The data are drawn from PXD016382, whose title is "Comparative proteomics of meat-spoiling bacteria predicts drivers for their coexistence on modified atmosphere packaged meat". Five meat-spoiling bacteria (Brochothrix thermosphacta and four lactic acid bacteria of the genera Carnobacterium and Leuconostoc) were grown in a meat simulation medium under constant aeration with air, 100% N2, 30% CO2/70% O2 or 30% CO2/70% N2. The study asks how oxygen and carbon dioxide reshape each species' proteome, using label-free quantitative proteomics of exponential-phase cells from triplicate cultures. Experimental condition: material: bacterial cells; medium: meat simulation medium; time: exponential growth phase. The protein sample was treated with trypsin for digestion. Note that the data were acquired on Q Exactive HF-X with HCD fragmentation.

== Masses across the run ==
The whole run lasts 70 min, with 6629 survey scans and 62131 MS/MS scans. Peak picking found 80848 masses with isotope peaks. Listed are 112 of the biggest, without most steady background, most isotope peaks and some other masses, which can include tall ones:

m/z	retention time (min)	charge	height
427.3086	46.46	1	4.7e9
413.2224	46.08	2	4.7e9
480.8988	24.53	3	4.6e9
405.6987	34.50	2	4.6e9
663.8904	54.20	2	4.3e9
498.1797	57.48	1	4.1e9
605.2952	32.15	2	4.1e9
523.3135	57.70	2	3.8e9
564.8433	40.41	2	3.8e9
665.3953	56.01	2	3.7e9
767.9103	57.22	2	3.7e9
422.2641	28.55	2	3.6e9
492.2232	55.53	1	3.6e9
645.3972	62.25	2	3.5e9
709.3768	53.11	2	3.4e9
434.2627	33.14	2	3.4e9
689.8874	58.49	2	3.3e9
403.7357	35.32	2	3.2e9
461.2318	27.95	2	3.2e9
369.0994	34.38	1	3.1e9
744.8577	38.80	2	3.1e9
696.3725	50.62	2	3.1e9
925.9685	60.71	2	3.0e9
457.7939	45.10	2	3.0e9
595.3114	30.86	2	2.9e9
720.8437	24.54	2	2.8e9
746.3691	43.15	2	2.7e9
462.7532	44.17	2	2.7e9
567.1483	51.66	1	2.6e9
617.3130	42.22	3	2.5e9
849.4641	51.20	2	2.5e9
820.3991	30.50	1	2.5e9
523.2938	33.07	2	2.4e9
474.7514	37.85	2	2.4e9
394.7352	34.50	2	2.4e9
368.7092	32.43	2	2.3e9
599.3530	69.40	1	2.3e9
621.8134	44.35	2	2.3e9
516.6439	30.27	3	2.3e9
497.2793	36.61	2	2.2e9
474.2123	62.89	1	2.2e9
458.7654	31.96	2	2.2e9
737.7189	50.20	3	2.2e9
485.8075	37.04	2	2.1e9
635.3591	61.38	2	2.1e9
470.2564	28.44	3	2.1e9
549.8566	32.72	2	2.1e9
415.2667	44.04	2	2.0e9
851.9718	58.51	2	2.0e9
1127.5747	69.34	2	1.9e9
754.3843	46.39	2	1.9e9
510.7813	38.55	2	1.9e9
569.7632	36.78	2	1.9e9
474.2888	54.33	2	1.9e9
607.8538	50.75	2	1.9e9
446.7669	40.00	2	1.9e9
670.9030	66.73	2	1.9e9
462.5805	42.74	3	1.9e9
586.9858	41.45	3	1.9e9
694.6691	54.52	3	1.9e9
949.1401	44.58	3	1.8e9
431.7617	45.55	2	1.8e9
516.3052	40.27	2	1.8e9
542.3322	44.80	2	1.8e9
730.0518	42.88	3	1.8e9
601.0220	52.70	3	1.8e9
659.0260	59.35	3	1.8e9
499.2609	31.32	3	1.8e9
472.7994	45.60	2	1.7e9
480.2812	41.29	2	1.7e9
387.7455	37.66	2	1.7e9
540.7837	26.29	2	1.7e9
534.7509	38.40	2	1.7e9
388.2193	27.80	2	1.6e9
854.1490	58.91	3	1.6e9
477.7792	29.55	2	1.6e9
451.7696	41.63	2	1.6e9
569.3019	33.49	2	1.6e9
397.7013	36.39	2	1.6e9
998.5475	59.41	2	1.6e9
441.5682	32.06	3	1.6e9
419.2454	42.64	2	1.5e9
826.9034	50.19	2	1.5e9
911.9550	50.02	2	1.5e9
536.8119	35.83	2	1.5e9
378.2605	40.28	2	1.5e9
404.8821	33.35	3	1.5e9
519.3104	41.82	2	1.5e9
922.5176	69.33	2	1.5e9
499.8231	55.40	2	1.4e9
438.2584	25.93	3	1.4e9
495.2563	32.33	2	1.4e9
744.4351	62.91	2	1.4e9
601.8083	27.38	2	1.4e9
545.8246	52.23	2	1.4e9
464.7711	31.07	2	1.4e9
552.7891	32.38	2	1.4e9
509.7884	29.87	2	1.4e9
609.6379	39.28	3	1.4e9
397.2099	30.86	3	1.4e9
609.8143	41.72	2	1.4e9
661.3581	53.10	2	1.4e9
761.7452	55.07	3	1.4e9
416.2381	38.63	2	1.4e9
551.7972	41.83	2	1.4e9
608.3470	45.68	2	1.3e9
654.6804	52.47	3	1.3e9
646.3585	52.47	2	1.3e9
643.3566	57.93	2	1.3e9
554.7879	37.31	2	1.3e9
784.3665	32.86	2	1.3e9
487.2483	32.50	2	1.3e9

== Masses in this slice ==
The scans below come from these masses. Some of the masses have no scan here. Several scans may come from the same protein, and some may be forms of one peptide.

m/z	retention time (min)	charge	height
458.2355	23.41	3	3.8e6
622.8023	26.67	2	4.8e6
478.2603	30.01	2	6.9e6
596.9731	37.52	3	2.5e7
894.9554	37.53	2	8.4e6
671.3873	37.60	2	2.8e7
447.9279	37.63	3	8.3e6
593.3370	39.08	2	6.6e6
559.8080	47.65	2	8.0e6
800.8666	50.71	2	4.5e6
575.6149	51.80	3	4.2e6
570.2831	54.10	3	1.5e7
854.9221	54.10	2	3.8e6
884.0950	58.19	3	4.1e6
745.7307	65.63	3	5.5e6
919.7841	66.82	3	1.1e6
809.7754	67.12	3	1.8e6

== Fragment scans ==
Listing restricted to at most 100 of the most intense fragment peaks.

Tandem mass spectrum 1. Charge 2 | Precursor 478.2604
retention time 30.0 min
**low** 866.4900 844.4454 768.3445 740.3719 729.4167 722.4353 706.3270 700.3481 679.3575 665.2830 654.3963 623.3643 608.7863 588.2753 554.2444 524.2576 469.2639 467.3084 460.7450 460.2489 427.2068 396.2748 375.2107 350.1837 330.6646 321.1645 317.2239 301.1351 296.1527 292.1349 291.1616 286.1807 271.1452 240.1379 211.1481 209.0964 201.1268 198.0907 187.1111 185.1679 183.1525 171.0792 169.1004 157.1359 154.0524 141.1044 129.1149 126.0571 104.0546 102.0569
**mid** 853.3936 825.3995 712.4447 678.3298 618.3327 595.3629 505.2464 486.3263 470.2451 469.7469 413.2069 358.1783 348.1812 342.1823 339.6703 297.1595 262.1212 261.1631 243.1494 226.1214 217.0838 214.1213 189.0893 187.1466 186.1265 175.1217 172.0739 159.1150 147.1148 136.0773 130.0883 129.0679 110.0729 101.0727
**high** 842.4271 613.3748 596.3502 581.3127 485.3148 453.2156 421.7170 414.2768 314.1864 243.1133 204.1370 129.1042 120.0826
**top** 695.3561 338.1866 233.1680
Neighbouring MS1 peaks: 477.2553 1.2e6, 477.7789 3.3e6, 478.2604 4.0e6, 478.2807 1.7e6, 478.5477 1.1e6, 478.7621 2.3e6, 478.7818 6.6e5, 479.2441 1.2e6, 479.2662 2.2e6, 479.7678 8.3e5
Peptide matches:
1. LFNKDYR	high
From: Septation ring formation regulator EzrA (ezrA, A0AAW9JUH8)
What each peak is:
175.1217,y1
338.1866,y2
453.2156,y3
581.3127,y4
291.1616,y4^2
695.3561,y5
348.1812,y5^2
842.4271,y6
421.7170,y6^2
261.1631,b2
375.2107,b3
618.3327,b5
678.3298,y5-17
339.6703,y5-17^2
825.3995,y6-17
413.2069,y6-17^2
243.1494,b2-18
358.1783,b3-17
233.1680,a2
469.7469,p-17^2
262.1212,int FN
505.2464,int FNKD
120.0826,immonium F
129.1149,immonium R
136.0773,immonium Y
Further peaks fit a co-eluting peptide: AGNVQAPIGK, charge 2, m/z 477.78; its peaks: b2 129.0679, y1 147.1148, y2 204.1370, b3 243.1133, y3 317.2239, b4 342.1823, y4 414.2768, b5 470.2451, y5 485.3148, y6 613.3748, y7 712.4447

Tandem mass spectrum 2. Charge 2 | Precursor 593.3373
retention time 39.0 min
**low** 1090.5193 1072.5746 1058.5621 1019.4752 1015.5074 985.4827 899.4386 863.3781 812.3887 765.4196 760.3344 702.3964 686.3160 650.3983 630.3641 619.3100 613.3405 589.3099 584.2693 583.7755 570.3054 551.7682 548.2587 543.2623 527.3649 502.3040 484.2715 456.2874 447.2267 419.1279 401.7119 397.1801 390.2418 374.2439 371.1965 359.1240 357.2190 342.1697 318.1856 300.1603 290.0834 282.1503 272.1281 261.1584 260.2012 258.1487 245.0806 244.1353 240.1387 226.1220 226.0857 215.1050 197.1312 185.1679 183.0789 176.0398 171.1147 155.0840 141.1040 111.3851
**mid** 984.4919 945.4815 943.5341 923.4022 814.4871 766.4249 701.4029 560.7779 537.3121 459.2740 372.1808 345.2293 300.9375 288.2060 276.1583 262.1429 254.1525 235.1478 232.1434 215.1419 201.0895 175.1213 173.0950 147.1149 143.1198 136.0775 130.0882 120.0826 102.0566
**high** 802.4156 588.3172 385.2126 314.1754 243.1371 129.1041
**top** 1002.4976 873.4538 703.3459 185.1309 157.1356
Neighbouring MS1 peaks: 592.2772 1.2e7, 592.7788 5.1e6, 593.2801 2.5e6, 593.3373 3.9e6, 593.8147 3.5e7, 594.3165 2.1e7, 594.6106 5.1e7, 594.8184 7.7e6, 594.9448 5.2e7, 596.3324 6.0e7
Peptide matches:
1. IEELAQQLNK	fairly high
From: Septation ring formation regulator EzrA (ezrA, A0AAW9JUH8)
What each peak is:
147.1149,y1
261.1584,y2
374.2439,y3
502.3040,y4
630.3641,y5
701.4029,y6
814.4871,y7
943.5341,y8
1072.5746,y9
243.1371,b2
372.1808,b3
129.1041,y1-18
130.0882,y1-17
244.1353,y2-17
357.2190,y3-17
613.3405,y5-17
215.1419,a2
102.0566,immonium E

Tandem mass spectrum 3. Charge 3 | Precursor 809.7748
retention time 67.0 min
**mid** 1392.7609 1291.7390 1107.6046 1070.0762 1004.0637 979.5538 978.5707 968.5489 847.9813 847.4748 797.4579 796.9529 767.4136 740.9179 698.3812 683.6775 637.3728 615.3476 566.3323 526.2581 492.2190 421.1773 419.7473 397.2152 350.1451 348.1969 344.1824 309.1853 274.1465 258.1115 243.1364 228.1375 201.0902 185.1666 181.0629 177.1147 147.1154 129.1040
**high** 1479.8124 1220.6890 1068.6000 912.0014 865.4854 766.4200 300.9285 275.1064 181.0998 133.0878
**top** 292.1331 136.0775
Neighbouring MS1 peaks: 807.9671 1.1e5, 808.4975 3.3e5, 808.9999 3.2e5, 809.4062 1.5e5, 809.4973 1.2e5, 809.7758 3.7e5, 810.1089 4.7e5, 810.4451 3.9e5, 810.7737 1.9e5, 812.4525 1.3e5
Peptide matches:
1. YQEALETISTALELVEAGAYKK	high
From: Septation ring formation regulator EzrA (ezrA, A0AAW9JUH8)
What each peak is:
147.1154,y1
566.3323,y5
637.3728,y6
766.4200,y7
865.4854,y8
978.5707,y9
1107.6046,y10
1220.6890,y11
1291.7390,y12
1392.7609,y13
1479.8124,y14
796.9529,y15^2
847.4748,y16^2
912.0014,y17^2
968.5489,y18^2
1004.0637,y19^2
1068.6000,y20^2
292.1331,b2
421.1773,b3
492.2190,b4
129.1040,y1-18
275.1064,b2-17
201.0902,int EA
243.1364,int LE
258.1115,int QE
344.1824,int LET
136.0775,immonium Y
797.4579,y15^2+i
847.9813,y16^2+i

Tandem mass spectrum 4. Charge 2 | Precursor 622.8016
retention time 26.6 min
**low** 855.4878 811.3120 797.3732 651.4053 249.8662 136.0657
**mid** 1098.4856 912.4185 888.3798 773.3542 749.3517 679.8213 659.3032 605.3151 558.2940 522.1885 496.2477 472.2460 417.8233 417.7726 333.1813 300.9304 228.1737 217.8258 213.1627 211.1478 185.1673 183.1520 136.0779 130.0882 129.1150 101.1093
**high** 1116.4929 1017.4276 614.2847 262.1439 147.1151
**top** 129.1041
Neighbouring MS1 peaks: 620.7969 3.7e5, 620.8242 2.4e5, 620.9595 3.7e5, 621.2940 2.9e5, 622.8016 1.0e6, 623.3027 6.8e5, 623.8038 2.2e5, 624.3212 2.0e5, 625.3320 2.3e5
Peptide matches:
1. KVEDNYYADK	high
From: Septation ring formation regulator EzrA (ezrA, A0AAW9JUH8)
What each peak is:
147.1151,y1
262.1439,y2
333.1813,y3
496.2477,y4
659.3032,y5
773.3542,y6
888.3798,y7
1017.4276,y8
1116.4929,y9
228.1737,b2
472.2460,b4
749.3517,b6
912.4185,b7
1098.4856,b9
129.1041,y1-18
130.0882,y1-17
211.1478,b2-17
101.1093,a1
614.2847,p-17^2
522.1885,int EDNY
136.0779,immonium Y

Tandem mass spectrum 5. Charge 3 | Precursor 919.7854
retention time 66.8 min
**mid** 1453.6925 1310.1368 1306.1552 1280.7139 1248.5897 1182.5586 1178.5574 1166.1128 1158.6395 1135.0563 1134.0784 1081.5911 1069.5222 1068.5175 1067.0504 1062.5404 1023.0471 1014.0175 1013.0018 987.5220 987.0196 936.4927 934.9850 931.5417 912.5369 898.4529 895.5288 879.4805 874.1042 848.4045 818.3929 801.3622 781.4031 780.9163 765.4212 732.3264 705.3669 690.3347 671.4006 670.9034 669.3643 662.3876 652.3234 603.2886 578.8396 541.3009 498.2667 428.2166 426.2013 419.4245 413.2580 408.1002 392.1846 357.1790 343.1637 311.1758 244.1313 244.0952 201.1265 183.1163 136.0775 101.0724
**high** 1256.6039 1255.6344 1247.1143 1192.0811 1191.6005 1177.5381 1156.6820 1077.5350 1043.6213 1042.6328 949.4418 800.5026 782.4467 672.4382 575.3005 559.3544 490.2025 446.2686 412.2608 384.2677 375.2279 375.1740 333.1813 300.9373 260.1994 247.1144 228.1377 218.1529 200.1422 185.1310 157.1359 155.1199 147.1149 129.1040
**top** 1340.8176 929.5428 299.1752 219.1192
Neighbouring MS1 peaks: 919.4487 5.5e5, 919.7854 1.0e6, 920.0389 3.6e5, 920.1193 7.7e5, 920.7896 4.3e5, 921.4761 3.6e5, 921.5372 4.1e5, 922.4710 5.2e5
Peptide matches:
1. M[+15.9949]VQDIETNIDKLYDLMQDEIDAK via the M+1 peak	high
From: Septation ring formation regulator EzrA (ezrA, A0AAW9JUH8)
What each peak is:
147.1149,y1
218.1529,y2
333.1813,y3
446.2686,y4
575.3005,y5
690.3347,y6
818.3929,y7
949.4418,y8
1062.5404,y9
1177.5381,y10
1453.6925,y12
1013.0018,y17^2
1077.5350,y18^2
1134.0784,y19^2
1191.6005,y20^2
1255.6344,y21^2
247.1144,b2
375.1740,b3
490.2025,b4
603.2886,b5
732.3264,b6
652.3234,b11^2
129.1040,y1-18
200.1422,y2-18
201.1265,y2-17
801.3622,y7-17
1068.5175,y18-18^2
1182.5586,y20-18^2
1247.1143,y21-17^2
183.1163,b2-64
311.1758,b3-64
426.2013,b4-64
781.4031,b13-18^2
219.1192,a2
343.1637,int VQD
357.1790,int QDI
392.1846,int LYD
101.0724,immonium Q
136.0775,immonium Y

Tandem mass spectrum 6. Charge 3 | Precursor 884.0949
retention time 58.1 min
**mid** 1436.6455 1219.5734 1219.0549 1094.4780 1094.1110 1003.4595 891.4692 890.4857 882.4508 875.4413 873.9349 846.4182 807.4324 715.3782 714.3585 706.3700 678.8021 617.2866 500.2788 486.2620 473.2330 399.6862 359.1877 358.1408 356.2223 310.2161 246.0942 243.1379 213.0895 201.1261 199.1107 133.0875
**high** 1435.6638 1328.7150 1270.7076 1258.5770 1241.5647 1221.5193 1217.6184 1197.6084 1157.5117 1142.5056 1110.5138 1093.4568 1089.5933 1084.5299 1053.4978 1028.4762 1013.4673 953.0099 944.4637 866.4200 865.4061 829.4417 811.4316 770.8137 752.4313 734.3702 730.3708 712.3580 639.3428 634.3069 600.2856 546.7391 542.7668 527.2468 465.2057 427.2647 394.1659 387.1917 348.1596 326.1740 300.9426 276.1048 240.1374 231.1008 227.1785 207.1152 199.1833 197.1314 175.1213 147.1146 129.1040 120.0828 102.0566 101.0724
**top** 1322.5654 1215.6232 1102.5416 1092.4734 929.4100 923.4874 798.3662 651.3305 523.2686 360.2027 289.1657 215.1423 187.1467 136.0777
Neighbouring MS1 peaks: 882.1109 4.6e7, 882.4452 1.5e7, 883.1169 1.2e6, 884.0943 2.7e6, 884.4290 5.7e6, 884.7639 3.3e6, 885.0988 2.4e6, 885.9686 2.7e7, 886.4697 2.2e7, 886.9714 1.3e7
Peptide matches:
1. EKTEEIVDSALLTEYMM[+15.9949]QYANR	high
From: Septation ring formation regulator EzrA (ezrA, A0AAW9JUH8)
What each peak is:
175.1213,y1
289.1657,y2
360.2027,y3
523.2686,y4
651.3305,y5
798.3662,y6
399.6862,y6^2
929.4100,y7
465.2057,y7^2
1092.4734,y8
546.7391,y8^2
1221.5193,y9
1322.5654,y10
1435.6638,y11
617.2866,b5
730.3708,b6
829.4417,b7
944.4637,b8
1102.5416,b10
1215.6232,b11
1328.7150,b12
715.3782,b13^2
634.3069,y5-17
734.3702,y6-64
865.4061,y7-64
1028.4762,y8-64
1157.5117,y9-64
240.1374,b2-18
712.3580,b6-18
811.4316,b7-18
1084.5299,b10-18
542.7668,b10-18^2
1197.6084,b11-18
706.3700,b13-18^2
102.0566,a1
187.1467,int LT-28
197.1314,int LT-18
199.1833,int LL-28
213.0895,int TE-18
215.1423,int LT
227.1785,int LL
231.1008,int TE
243.1379,int EI
276.1048,int M[+15.9949]Q
387.1917,int DSAL
394.1659,int TEY
473.2330,int TEEI
101.0724,immonium Q
136.0777,immonium Y

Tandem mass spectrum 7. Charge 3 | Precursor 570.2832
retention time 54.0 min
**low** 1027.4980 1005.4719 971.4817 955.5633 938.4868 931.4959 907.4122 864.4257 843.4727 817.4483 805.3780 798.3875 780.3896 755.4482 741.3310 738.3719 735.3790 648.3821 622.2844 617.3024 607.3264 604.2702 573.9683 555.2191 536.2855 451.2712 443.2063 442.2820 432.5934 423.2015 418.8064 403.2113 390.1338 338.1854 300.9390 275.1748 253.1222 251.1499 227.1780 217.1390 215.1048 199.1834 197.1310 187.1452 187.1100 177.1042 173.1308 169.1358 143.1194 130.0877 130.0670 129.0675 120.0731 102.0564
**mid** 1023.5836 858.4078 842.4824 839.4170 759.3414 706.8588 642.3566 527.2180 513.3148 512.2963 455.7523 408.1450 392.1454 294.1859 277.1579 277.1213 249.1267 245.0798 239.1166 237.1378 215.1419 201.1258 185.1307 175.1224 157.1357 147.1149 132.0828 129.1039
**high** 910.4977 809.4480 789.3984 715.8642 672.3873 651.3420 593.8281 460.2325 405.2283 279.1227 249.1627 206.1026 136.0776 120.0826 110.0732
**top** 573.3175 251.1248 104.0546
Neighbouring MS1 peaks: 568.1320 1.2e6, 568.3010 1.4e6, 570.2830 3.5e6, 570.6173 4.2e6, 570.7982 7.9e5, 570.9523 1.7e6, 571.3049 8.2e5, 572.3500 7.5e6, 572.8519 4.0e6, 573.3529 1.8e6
Peptide matches:
1. MFEDYLTHVIGNNR	high
From: Septation ring formation regulator EzrA (ezrA, A0AAW9JUH8)
What each peak is:
175.1224,y1
403.2113,y3
460.2325,y4
573.3175,y5
672.3873,y6
809.4480,y7
405.2283,y7^2
910.4977,y8
455.7523,y8^2
1023.5836,y9
512.2963,y9^2
593.8281,y10^2
651.3420,y11^2
715.8642,y12^2
789.3984,y13^2
279.1227,b2
443.2063,y4-17
706.8588,y12-18^2
780.3896,y13-18^2
251.1248,a2
187.1452,int LT-28
197.1310,int LT-18
215.1419,int LT
237.1378,int HV
239.1166,int TH
245.0798,int ED
249.1267,int FE-28
249.1627,int YL-28
277.1213,int FE
277.1579,int YL
338.1854,int THV
390.1338,int EDY-18
408.1450,int EDY
451.2712,int LTHV
555.2191,int FEDY
102.0564,immonium E
104.0546,immonium M
110.0732,immonium H
120.0826,immonium F
136.0776,immonium Y

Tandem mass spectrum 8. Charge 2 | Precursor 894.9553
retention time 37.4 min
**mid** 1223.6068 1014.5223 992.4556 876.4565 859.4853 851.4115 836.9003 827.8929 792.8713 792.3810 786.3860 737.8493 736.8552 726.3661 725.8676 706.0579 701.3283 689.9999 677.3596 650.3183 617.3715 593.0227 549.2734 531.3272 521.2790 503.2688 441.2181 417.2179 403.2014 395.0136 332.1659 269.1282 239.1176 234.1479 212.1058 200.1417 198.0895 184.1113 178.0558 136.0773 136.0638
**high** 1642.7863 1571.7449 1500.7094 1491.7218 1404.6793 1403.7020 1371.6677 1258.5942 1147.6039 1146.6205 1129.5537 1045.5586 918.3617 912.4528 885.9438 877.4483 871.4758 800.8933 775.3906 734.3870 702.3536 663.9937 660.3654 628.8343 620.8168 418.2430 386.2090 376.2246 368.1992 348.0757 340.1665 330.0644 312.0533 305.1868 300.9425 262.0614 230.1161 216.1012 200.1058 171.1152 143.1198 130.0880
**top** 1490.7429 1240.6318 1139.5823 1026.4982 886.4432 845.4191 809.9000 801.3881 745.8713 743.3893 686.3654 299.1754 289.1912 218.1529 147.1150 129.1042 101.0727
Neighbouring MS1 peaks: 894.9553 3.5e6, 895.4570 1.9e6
Peptide matches:
1. VAQSYTLNHDELEAAK	high
From: Septation ring formation regulator EzrA (ezrA, A0AAW9JUH8)
What each peak is:
147.1150,y1
218.1529,y2
289.1912,y3
531.3272,y5
660.3654,y6
775.3906,y7
912.4528,y8
1026.4982,y9
1139.5823,y10
1240.6318,y11
620.8168,y11^2
1403.7020,y12
702.3536,y12^2
1490.7429,y13
745.8713,y13^2
809.9000,y14^2
845.4191,y15^2
171.1152,b2
299.1754,b3
386.2090,b4
549.2734,b5
650.3183,b6
877.4483,b8
1014.5223,b9
1129.5537,b10
1258.5942,b11
1371.6677,b12
1500.7094,b13
1571.7449,b14
786.3860,b14^2
1642.7863,b15
129.1042,y1-18
130.0880,y1-17
200.1417,y2-18
1223.6068,y11-17
736.8552,y13-18^2
800.8933,y14-18^2
801.3881,y14-17^2
836.9003,y15-17^2
368.1992,b4-18
143.1198,a2
521.2790,a5
885.9438,p-18^2
886.4432,p-17^2
198.0895,int QS-18
200.1058,int AQ
216.1012,int QS
101.0727,immonium Q
136.0773,immonium Y

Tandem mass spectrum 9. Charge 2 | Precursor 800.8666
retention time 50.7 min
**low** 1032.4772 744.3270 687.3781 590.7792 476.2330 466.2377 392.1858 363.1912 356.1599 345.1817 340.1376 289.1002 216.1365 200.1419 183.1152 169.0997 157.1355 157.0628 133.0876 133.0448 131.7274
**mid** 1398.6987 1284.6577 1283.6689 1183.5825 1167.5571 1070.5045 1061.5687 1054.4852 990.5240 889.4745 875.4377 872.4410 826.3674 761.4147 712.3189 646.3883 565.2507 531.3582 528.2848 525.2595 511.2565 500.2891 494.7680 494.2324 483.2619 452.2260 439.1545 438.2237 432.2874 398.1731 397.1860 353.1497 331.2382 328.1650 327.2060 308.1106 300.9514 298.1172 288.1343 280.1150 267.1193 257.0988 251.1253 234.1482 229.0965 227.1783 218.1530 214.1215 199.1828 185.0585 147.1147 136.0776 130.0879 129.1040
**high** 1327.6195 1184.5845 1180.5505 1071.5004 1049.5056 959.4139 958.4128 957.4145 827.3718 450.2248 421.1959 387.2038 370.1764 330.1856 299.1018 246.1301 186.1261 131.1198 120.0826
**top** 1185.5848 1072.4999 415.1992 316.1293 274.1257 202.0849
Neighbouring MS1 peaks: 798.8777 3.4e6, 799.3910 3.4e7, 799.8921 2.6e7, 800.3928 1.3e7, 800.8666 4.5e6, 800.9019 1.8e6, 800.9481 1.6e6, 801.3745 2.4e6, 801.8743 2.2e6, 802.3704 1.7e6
Peptide matches:
1. LC[+57.0215]FMC[+57.0215]QDDVTLAK	fairly high
From: Septation ring formation regulator EzrA (ezrA, A0AAW9JUH8)
What each peak is:
147.1147,y1
218.1530,y2
331.2382,y3
432.2874,y4
531.3582,y5
646.3883,y6
761.4147,y7
889.4745,y8
1049.5056,y9
525.2595,y9^2
1180.5505,y10
590.7792,y10^2
1327.6195,y11
744.3270,y12^2
274.1257,b2
421.1959,b3
129.1040,y1-18
130.0879,y1-17
200.1419,y2-18
872.4410,y8-17
1032.4772,y9-17
246.1301,a2
439.1545,int C[+57.0215]FM
120.0826,immonium F
133.0448,immonium C(cam)
Further peaks fit a co-eluting peptide: SNNVIIMNFDSESK, charge 2, m/z 799.39; its peaks: b2 202.0849, y2 234.1482, b3 316.1293, y3 363.1912, b4 415.1992, y4 450.2248, b5 528.2848, y5 565.2507, y7 826.3674, y8 957.4145, y10 1183.5825

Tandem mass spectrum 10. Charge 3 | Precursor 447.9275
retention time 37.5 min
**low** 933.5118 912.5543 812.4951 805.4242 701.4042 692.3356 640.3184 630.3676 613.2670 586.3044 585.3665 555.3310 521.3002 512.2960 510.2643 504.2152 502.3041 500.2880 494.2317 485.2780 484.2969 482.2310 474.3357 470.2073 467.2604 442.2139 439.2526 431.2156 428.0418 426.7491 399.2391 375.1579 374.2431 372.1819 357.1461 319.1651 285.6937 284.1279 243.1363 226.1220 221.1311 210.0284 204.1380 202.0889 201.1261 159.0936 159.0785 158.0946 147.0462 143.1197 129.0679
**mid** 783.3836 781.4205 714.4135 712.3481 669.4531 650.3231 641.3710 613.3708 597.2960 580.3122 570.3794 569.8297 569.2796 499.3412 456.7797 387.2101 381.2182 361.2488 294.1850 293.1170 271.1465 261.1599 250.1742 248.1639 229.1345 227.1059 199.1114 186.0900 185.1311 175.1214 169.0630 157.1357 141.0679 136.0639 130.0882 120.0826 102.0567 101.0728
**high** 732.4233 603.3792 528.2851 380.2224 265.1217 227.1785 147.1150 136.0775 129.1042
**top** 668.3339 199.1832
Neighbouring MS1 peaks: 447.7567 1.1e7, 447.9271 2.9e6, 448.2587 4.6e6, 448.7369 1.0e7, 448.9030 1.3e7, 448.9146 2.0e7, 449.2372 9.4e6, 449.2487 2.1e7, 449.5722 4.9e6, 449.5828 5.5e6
Against scan 2, this peptide measures about 156.10 Da heavier. Recurring here: that scan's y1, y2, y3, y4, y5 and y6. Moved by the same mass: that scan's b2 to 399.2391 (b3 here), b3 to 528.2851 (b4 here).
Peptide matches:
1. RIEELAQQLNK	fairly high
From: Septation ring formation regulator EzrA (ezrA, A0AAW9JUH8)
What each peak is:
147.1150,y1
261.1599,y2
374.2431,y3
502.3041,y4
630.3676,y5
701.4042,y6
399.2391,b3
528.2851,b4
641.3710,b5
129.1042,y1-18
130.0882,y1-17
484.2969,y4-18
485.2780,y4-17
500.2880,a4
101.0728,immonium Q
102.0567,immonium E
Further peaks fit a co-eluting peptide: LIASESFK, charge 2, m/z 447.76; its peaks: b2 227.1785, y2 294.1850, y3 381.2182, y4 510.2643, y5 597.2960, y6 668.3339, y7 781.4205

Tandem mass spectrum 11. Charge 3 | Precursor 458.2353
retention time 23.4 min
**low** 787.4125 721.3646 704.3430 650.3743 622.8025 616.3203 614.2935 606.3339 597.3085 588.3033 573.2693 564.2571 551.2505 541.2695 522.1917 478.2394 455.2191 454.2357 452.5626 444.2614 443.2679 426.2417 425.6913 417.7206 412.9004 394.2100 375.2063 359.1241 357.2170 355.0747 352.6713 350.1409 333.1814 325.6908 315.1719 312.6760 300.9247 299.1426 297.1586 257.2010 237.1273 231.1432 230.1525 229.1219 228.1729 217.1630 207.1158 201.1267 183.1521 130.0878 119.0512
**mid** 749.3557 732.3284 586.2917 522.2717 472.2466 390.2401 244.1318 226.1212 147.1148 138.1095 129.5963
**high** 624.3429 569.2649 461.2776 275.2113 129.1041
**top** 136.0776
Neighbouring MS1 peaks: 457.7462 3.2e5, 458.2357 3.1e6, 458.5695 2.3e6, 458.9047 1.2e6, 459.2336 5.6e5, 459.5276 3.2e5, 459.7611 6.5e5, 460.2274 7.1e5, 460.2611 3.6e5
Compared with scan 4, this peptide measures about 128.10 Da heavier. Recurring here: scan 4's b2, b4, b6 and y1. Moved by the same mass: scan 4's y2 to 390.2401 (y3 here), y3 to 461.2776 (y4 here), y4 to 624.3429 (y5 here), y5 to 787.4125 (y6 here).
Peptide matches:
1. KVEDNYYADKK	high
From: Septation ring formation regulator EzrA (ezrA, A0AAW9JUH8)
What each peak is:
147.1148,y1
275.2113,y2
138.1095,y2^2
390.2401,y3
461.2776,y4
231.1432,y4^2
624.3429,y5
312.6760,y5^2
787.4125,y6
394.2100,y6^2
573.2693,y9^2
622.8025,y10^2
228.1729,b2
357.2170,b3
472.2466,b4
586.2917,b5
749.3557,b6
129.1041,y1-18
130.0878,y1-17
257.2010,y2-18
129.5963,y2-17^2
443.2679,y4-18
606.3339,y5-18
564.2571,y9-18^2
614.2935,y10-17^2
454.2357,b4-18
455.2191,b4-17
569.2649,b5-17
732.3284,b6-17
721.3646,a6
452.5626,p-17^3
201.1267,int VE-28
229.1219,int VE
244.1318,int DK
315.1719,int ADK
350.1409,int YAD
359.1241,int EDN
478.2394,int YADK
522.1917,int EDNY
136.0776,immonium Y

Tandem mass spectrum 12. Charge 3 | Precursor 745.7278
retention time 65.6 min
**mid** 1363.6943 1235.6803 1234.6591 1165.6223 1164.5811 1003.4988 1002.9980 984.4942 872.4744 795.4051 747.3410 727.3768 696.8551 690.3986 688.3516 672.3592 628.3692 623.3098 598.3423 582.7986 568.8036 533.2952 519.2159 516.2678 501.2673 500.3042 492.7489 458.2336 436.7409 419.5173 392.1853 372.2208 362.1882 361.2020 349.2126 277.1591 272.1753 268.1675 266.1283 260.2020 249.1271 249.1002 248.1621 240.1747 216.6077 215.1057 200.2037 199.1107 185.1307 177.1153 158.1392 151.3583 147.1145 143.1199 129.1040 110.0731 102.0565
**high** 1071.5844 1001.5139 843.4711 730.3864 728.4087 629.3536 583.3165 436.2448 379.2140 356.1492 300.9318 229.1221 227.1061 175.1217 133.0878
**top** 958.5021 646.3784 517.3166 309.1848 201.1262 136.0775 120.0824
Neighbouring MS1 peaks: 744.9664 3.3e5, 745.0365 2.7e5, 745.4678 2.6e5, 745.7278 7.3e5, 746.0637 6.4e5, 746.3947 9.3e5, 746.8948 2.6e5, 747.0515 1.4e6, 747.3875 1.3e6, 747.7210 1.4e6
Peptide matches:
1. QHLPGLPEEYLDLFFSTTK	high
From: Septation ring formation regulator EzrA (ezrA, A0AAW9JUH8)
What each peak is:
147.1145,y1
248.1621,y2
349.2126,y3
436.2448,y4
583.3165,y5
730.3864,y6
843.4711,y7
958.5021,y8
1071.5844,y9
1234.6591,y10
1363.6943,y11
795.4051,y13^2
266.1283,b2
379.2140,b3
533.2952,b5
646.3784,b6
372.2208,b7^2
872.4744,b8
436.7409,b8^2
1001.5139,b9
501.2673,b9^2
1164.5811,b10
582.7986,b10^2
696.8551,b12^2
129.1040,y1-18
249.1002,b2-17
361.2020,b3-18
362.1882,b3-17
516.2678,b5-17
628.3692,b6-18
629.3536,b6-17
984.4942,b9-17
492.7489,b9-17^2
199.1107,int PE-28
201.1262,int LD-28
227.1061,int PE
229.1221,int LD
268.1675,int LPG
277.1591,int YL
356.1492,int PEE
392.1853,int YLD
519.2159,int PEEY
623.3098,int PGLPEE
102.0565,immonium E
110.0731,immonium H
120.0824,immonium F
136.0775,immonium Y

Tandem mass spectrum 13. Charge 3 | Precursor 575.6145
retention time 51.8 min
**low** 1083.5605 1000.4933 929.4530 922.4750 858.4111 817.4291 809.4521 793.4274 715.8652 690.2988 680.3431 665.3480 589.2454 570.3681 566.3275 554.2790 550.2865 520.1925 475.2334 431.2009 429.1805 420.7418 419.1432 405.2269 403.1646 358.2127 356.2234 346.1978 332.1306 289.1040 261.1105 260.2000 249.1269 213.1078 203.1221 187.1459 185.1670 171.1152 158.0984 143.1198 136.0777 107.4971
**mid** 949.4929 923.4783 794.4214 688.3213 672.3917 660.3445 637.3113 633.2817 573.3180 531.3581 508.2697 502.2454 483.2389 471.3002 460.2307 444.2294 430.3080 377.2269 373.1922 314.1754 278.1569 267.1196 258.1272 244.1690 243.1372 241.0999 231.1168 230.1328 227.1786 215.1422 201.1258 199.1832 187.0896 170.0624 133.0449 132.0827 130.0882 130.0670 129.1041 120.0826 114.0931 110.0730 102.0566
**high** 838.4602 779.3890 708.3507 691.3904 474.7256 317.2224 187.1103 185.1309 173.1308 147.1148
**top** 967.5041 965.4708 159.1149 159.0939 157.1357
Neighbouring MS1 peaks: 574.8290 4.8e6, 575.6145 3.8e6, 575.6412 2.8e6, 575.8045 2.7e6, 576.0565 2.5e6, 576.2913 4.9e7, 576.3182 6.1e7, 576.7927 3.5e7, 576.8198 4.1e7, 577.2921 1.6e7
Compared with scan 7, this peptide measures about 15.99 Da heavier. Recurring here: that scan's y4, y5, y6, y7, y7^2 and y12^2.
Peptide matches:
1. M[+15.9949]FEDYLTHVIGNNR	fairly high
From: Septation ring formation regulator EzrA (ezrA, A0AAW9JUH8)
What each peak is:
460.2307,y4
573.3180,y5
672.3917,y6
809.4521,y7
405.2269,y7^2
715.8652,y12^2
231.1168,b2-64
267.1196,a2
554.2790,p-64^3
102.0566,immonium E
110.0730,immonium H
120.0826,immonium F
136.0777,immonium Y

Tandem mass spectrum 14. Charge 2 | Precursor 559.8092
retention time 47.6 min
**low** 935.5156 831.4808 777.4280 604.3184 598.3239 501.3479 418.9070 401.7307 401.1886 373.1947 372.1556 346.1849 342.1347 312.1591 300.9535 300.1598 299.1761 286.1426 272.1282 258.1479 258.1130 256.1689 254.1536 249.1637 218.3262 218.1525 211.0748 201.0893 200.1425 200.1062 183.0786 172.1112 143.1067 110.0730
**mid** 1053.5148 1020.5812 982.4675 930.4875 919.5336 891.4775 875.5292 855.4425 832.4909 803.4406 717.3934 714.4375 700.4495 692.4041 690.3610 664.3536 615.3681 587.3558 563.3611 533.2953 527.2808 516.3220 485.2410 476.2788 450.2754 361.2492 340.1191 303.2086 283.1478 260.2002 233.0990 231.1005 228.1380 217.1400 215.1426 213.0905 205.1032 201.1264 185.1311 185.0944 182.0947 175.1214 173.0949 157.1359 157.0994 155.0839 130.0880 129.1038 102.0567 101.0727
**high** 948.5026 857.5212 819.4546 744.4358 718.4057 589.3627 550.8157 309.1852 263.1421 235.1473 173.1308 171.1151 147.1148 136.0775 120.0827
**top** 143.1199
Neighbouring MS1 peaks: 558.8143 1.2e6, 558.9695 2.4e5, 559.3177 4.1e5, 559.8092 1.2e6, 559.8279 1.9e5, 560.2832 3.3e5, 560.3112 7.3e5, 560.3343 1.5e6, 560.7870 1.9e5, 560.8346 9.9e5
Peptide matches:
1. GIETELDTLK	high
From: Septation ring formation regulator EzrA (ezrA, A0AAW9JUH8)
What each peak is:
147.1148,y1
260.2002,y2
361.2492,y3
476.2788,y4
589.3627,y5
718.4057,y6
819.4546,y7
948.5026,y8
171.1151,b2
300.1598,b3
129.1038,y1-18
130.0880,y1-17
930.4875,y8-18
143.1199,a2
102.0567,immonium E
Further peaks fit a co-eluting peptide: QAVQEIFGVK, charge 2, m/z 559.82; its peaks: b2 200.1062, b3 299.1761, y3 303.2086, y4 450.2754, y5 563.3611, y6 692.4041, y8 919.5336

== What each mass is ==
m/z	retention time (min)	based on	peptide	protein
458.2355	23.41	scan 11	KVEDNYYADKK	ezrA
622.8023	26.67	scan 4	KVEDNYYADK	ezrA
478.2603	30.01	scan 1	LFNKDYR	ezrA
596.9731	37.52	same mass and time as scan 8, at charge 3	VAQSYTLNHDELEAAK	ezrA
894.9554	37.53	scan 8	VAQSYTLNHDELEAAK	ezrA
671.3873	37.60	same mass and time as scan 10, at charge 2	RIEELAQQLNK	ezrA
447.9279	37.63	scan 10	RIEELAQQLNK	ezrA
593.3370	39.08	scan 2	IEELAQQLNK	ezrA
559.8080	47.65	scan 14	GIETELDTLK	ezrA
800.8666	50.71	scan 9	LC[+57.0215]FMC[+57.0215]QDDVTLAK	ezrA
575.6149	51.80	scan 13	M[+15.9949]FEDYLTHVIGNNR	ezrA
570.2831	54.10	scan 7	MFEDYLTHVIGNNR	ezrA
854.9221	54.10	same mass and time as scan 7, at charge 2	MFEDYLTHVIGNNR	ezrA
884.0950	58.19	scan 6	EKTEEIVDSALLTEYMM[+15.9949]QYANR	ezrA
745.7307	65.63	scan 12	QHLPGLPEEYLDLFFSTTK	ezrA
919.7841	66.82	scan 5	M[+15.9949]VQDIETNIDKLYDLMQDEIDAK via the M+1 peak	ezrA
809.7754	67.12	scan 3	YQEALETISTALELVEAGAYKK	ezrA

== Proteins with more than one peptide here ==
- Scans 1, 2, 3, 4, 5, 6, 7, 8, 9, 10, 11, 12, 13 and 14: 13 peptides of Septation ring formation regulator EzrA (ezrA, A0AAW9JUH8). These scans cover residues 284-306, 315-328, 337-362, 438-467, 478-512 and 530-568 of its 571 residues.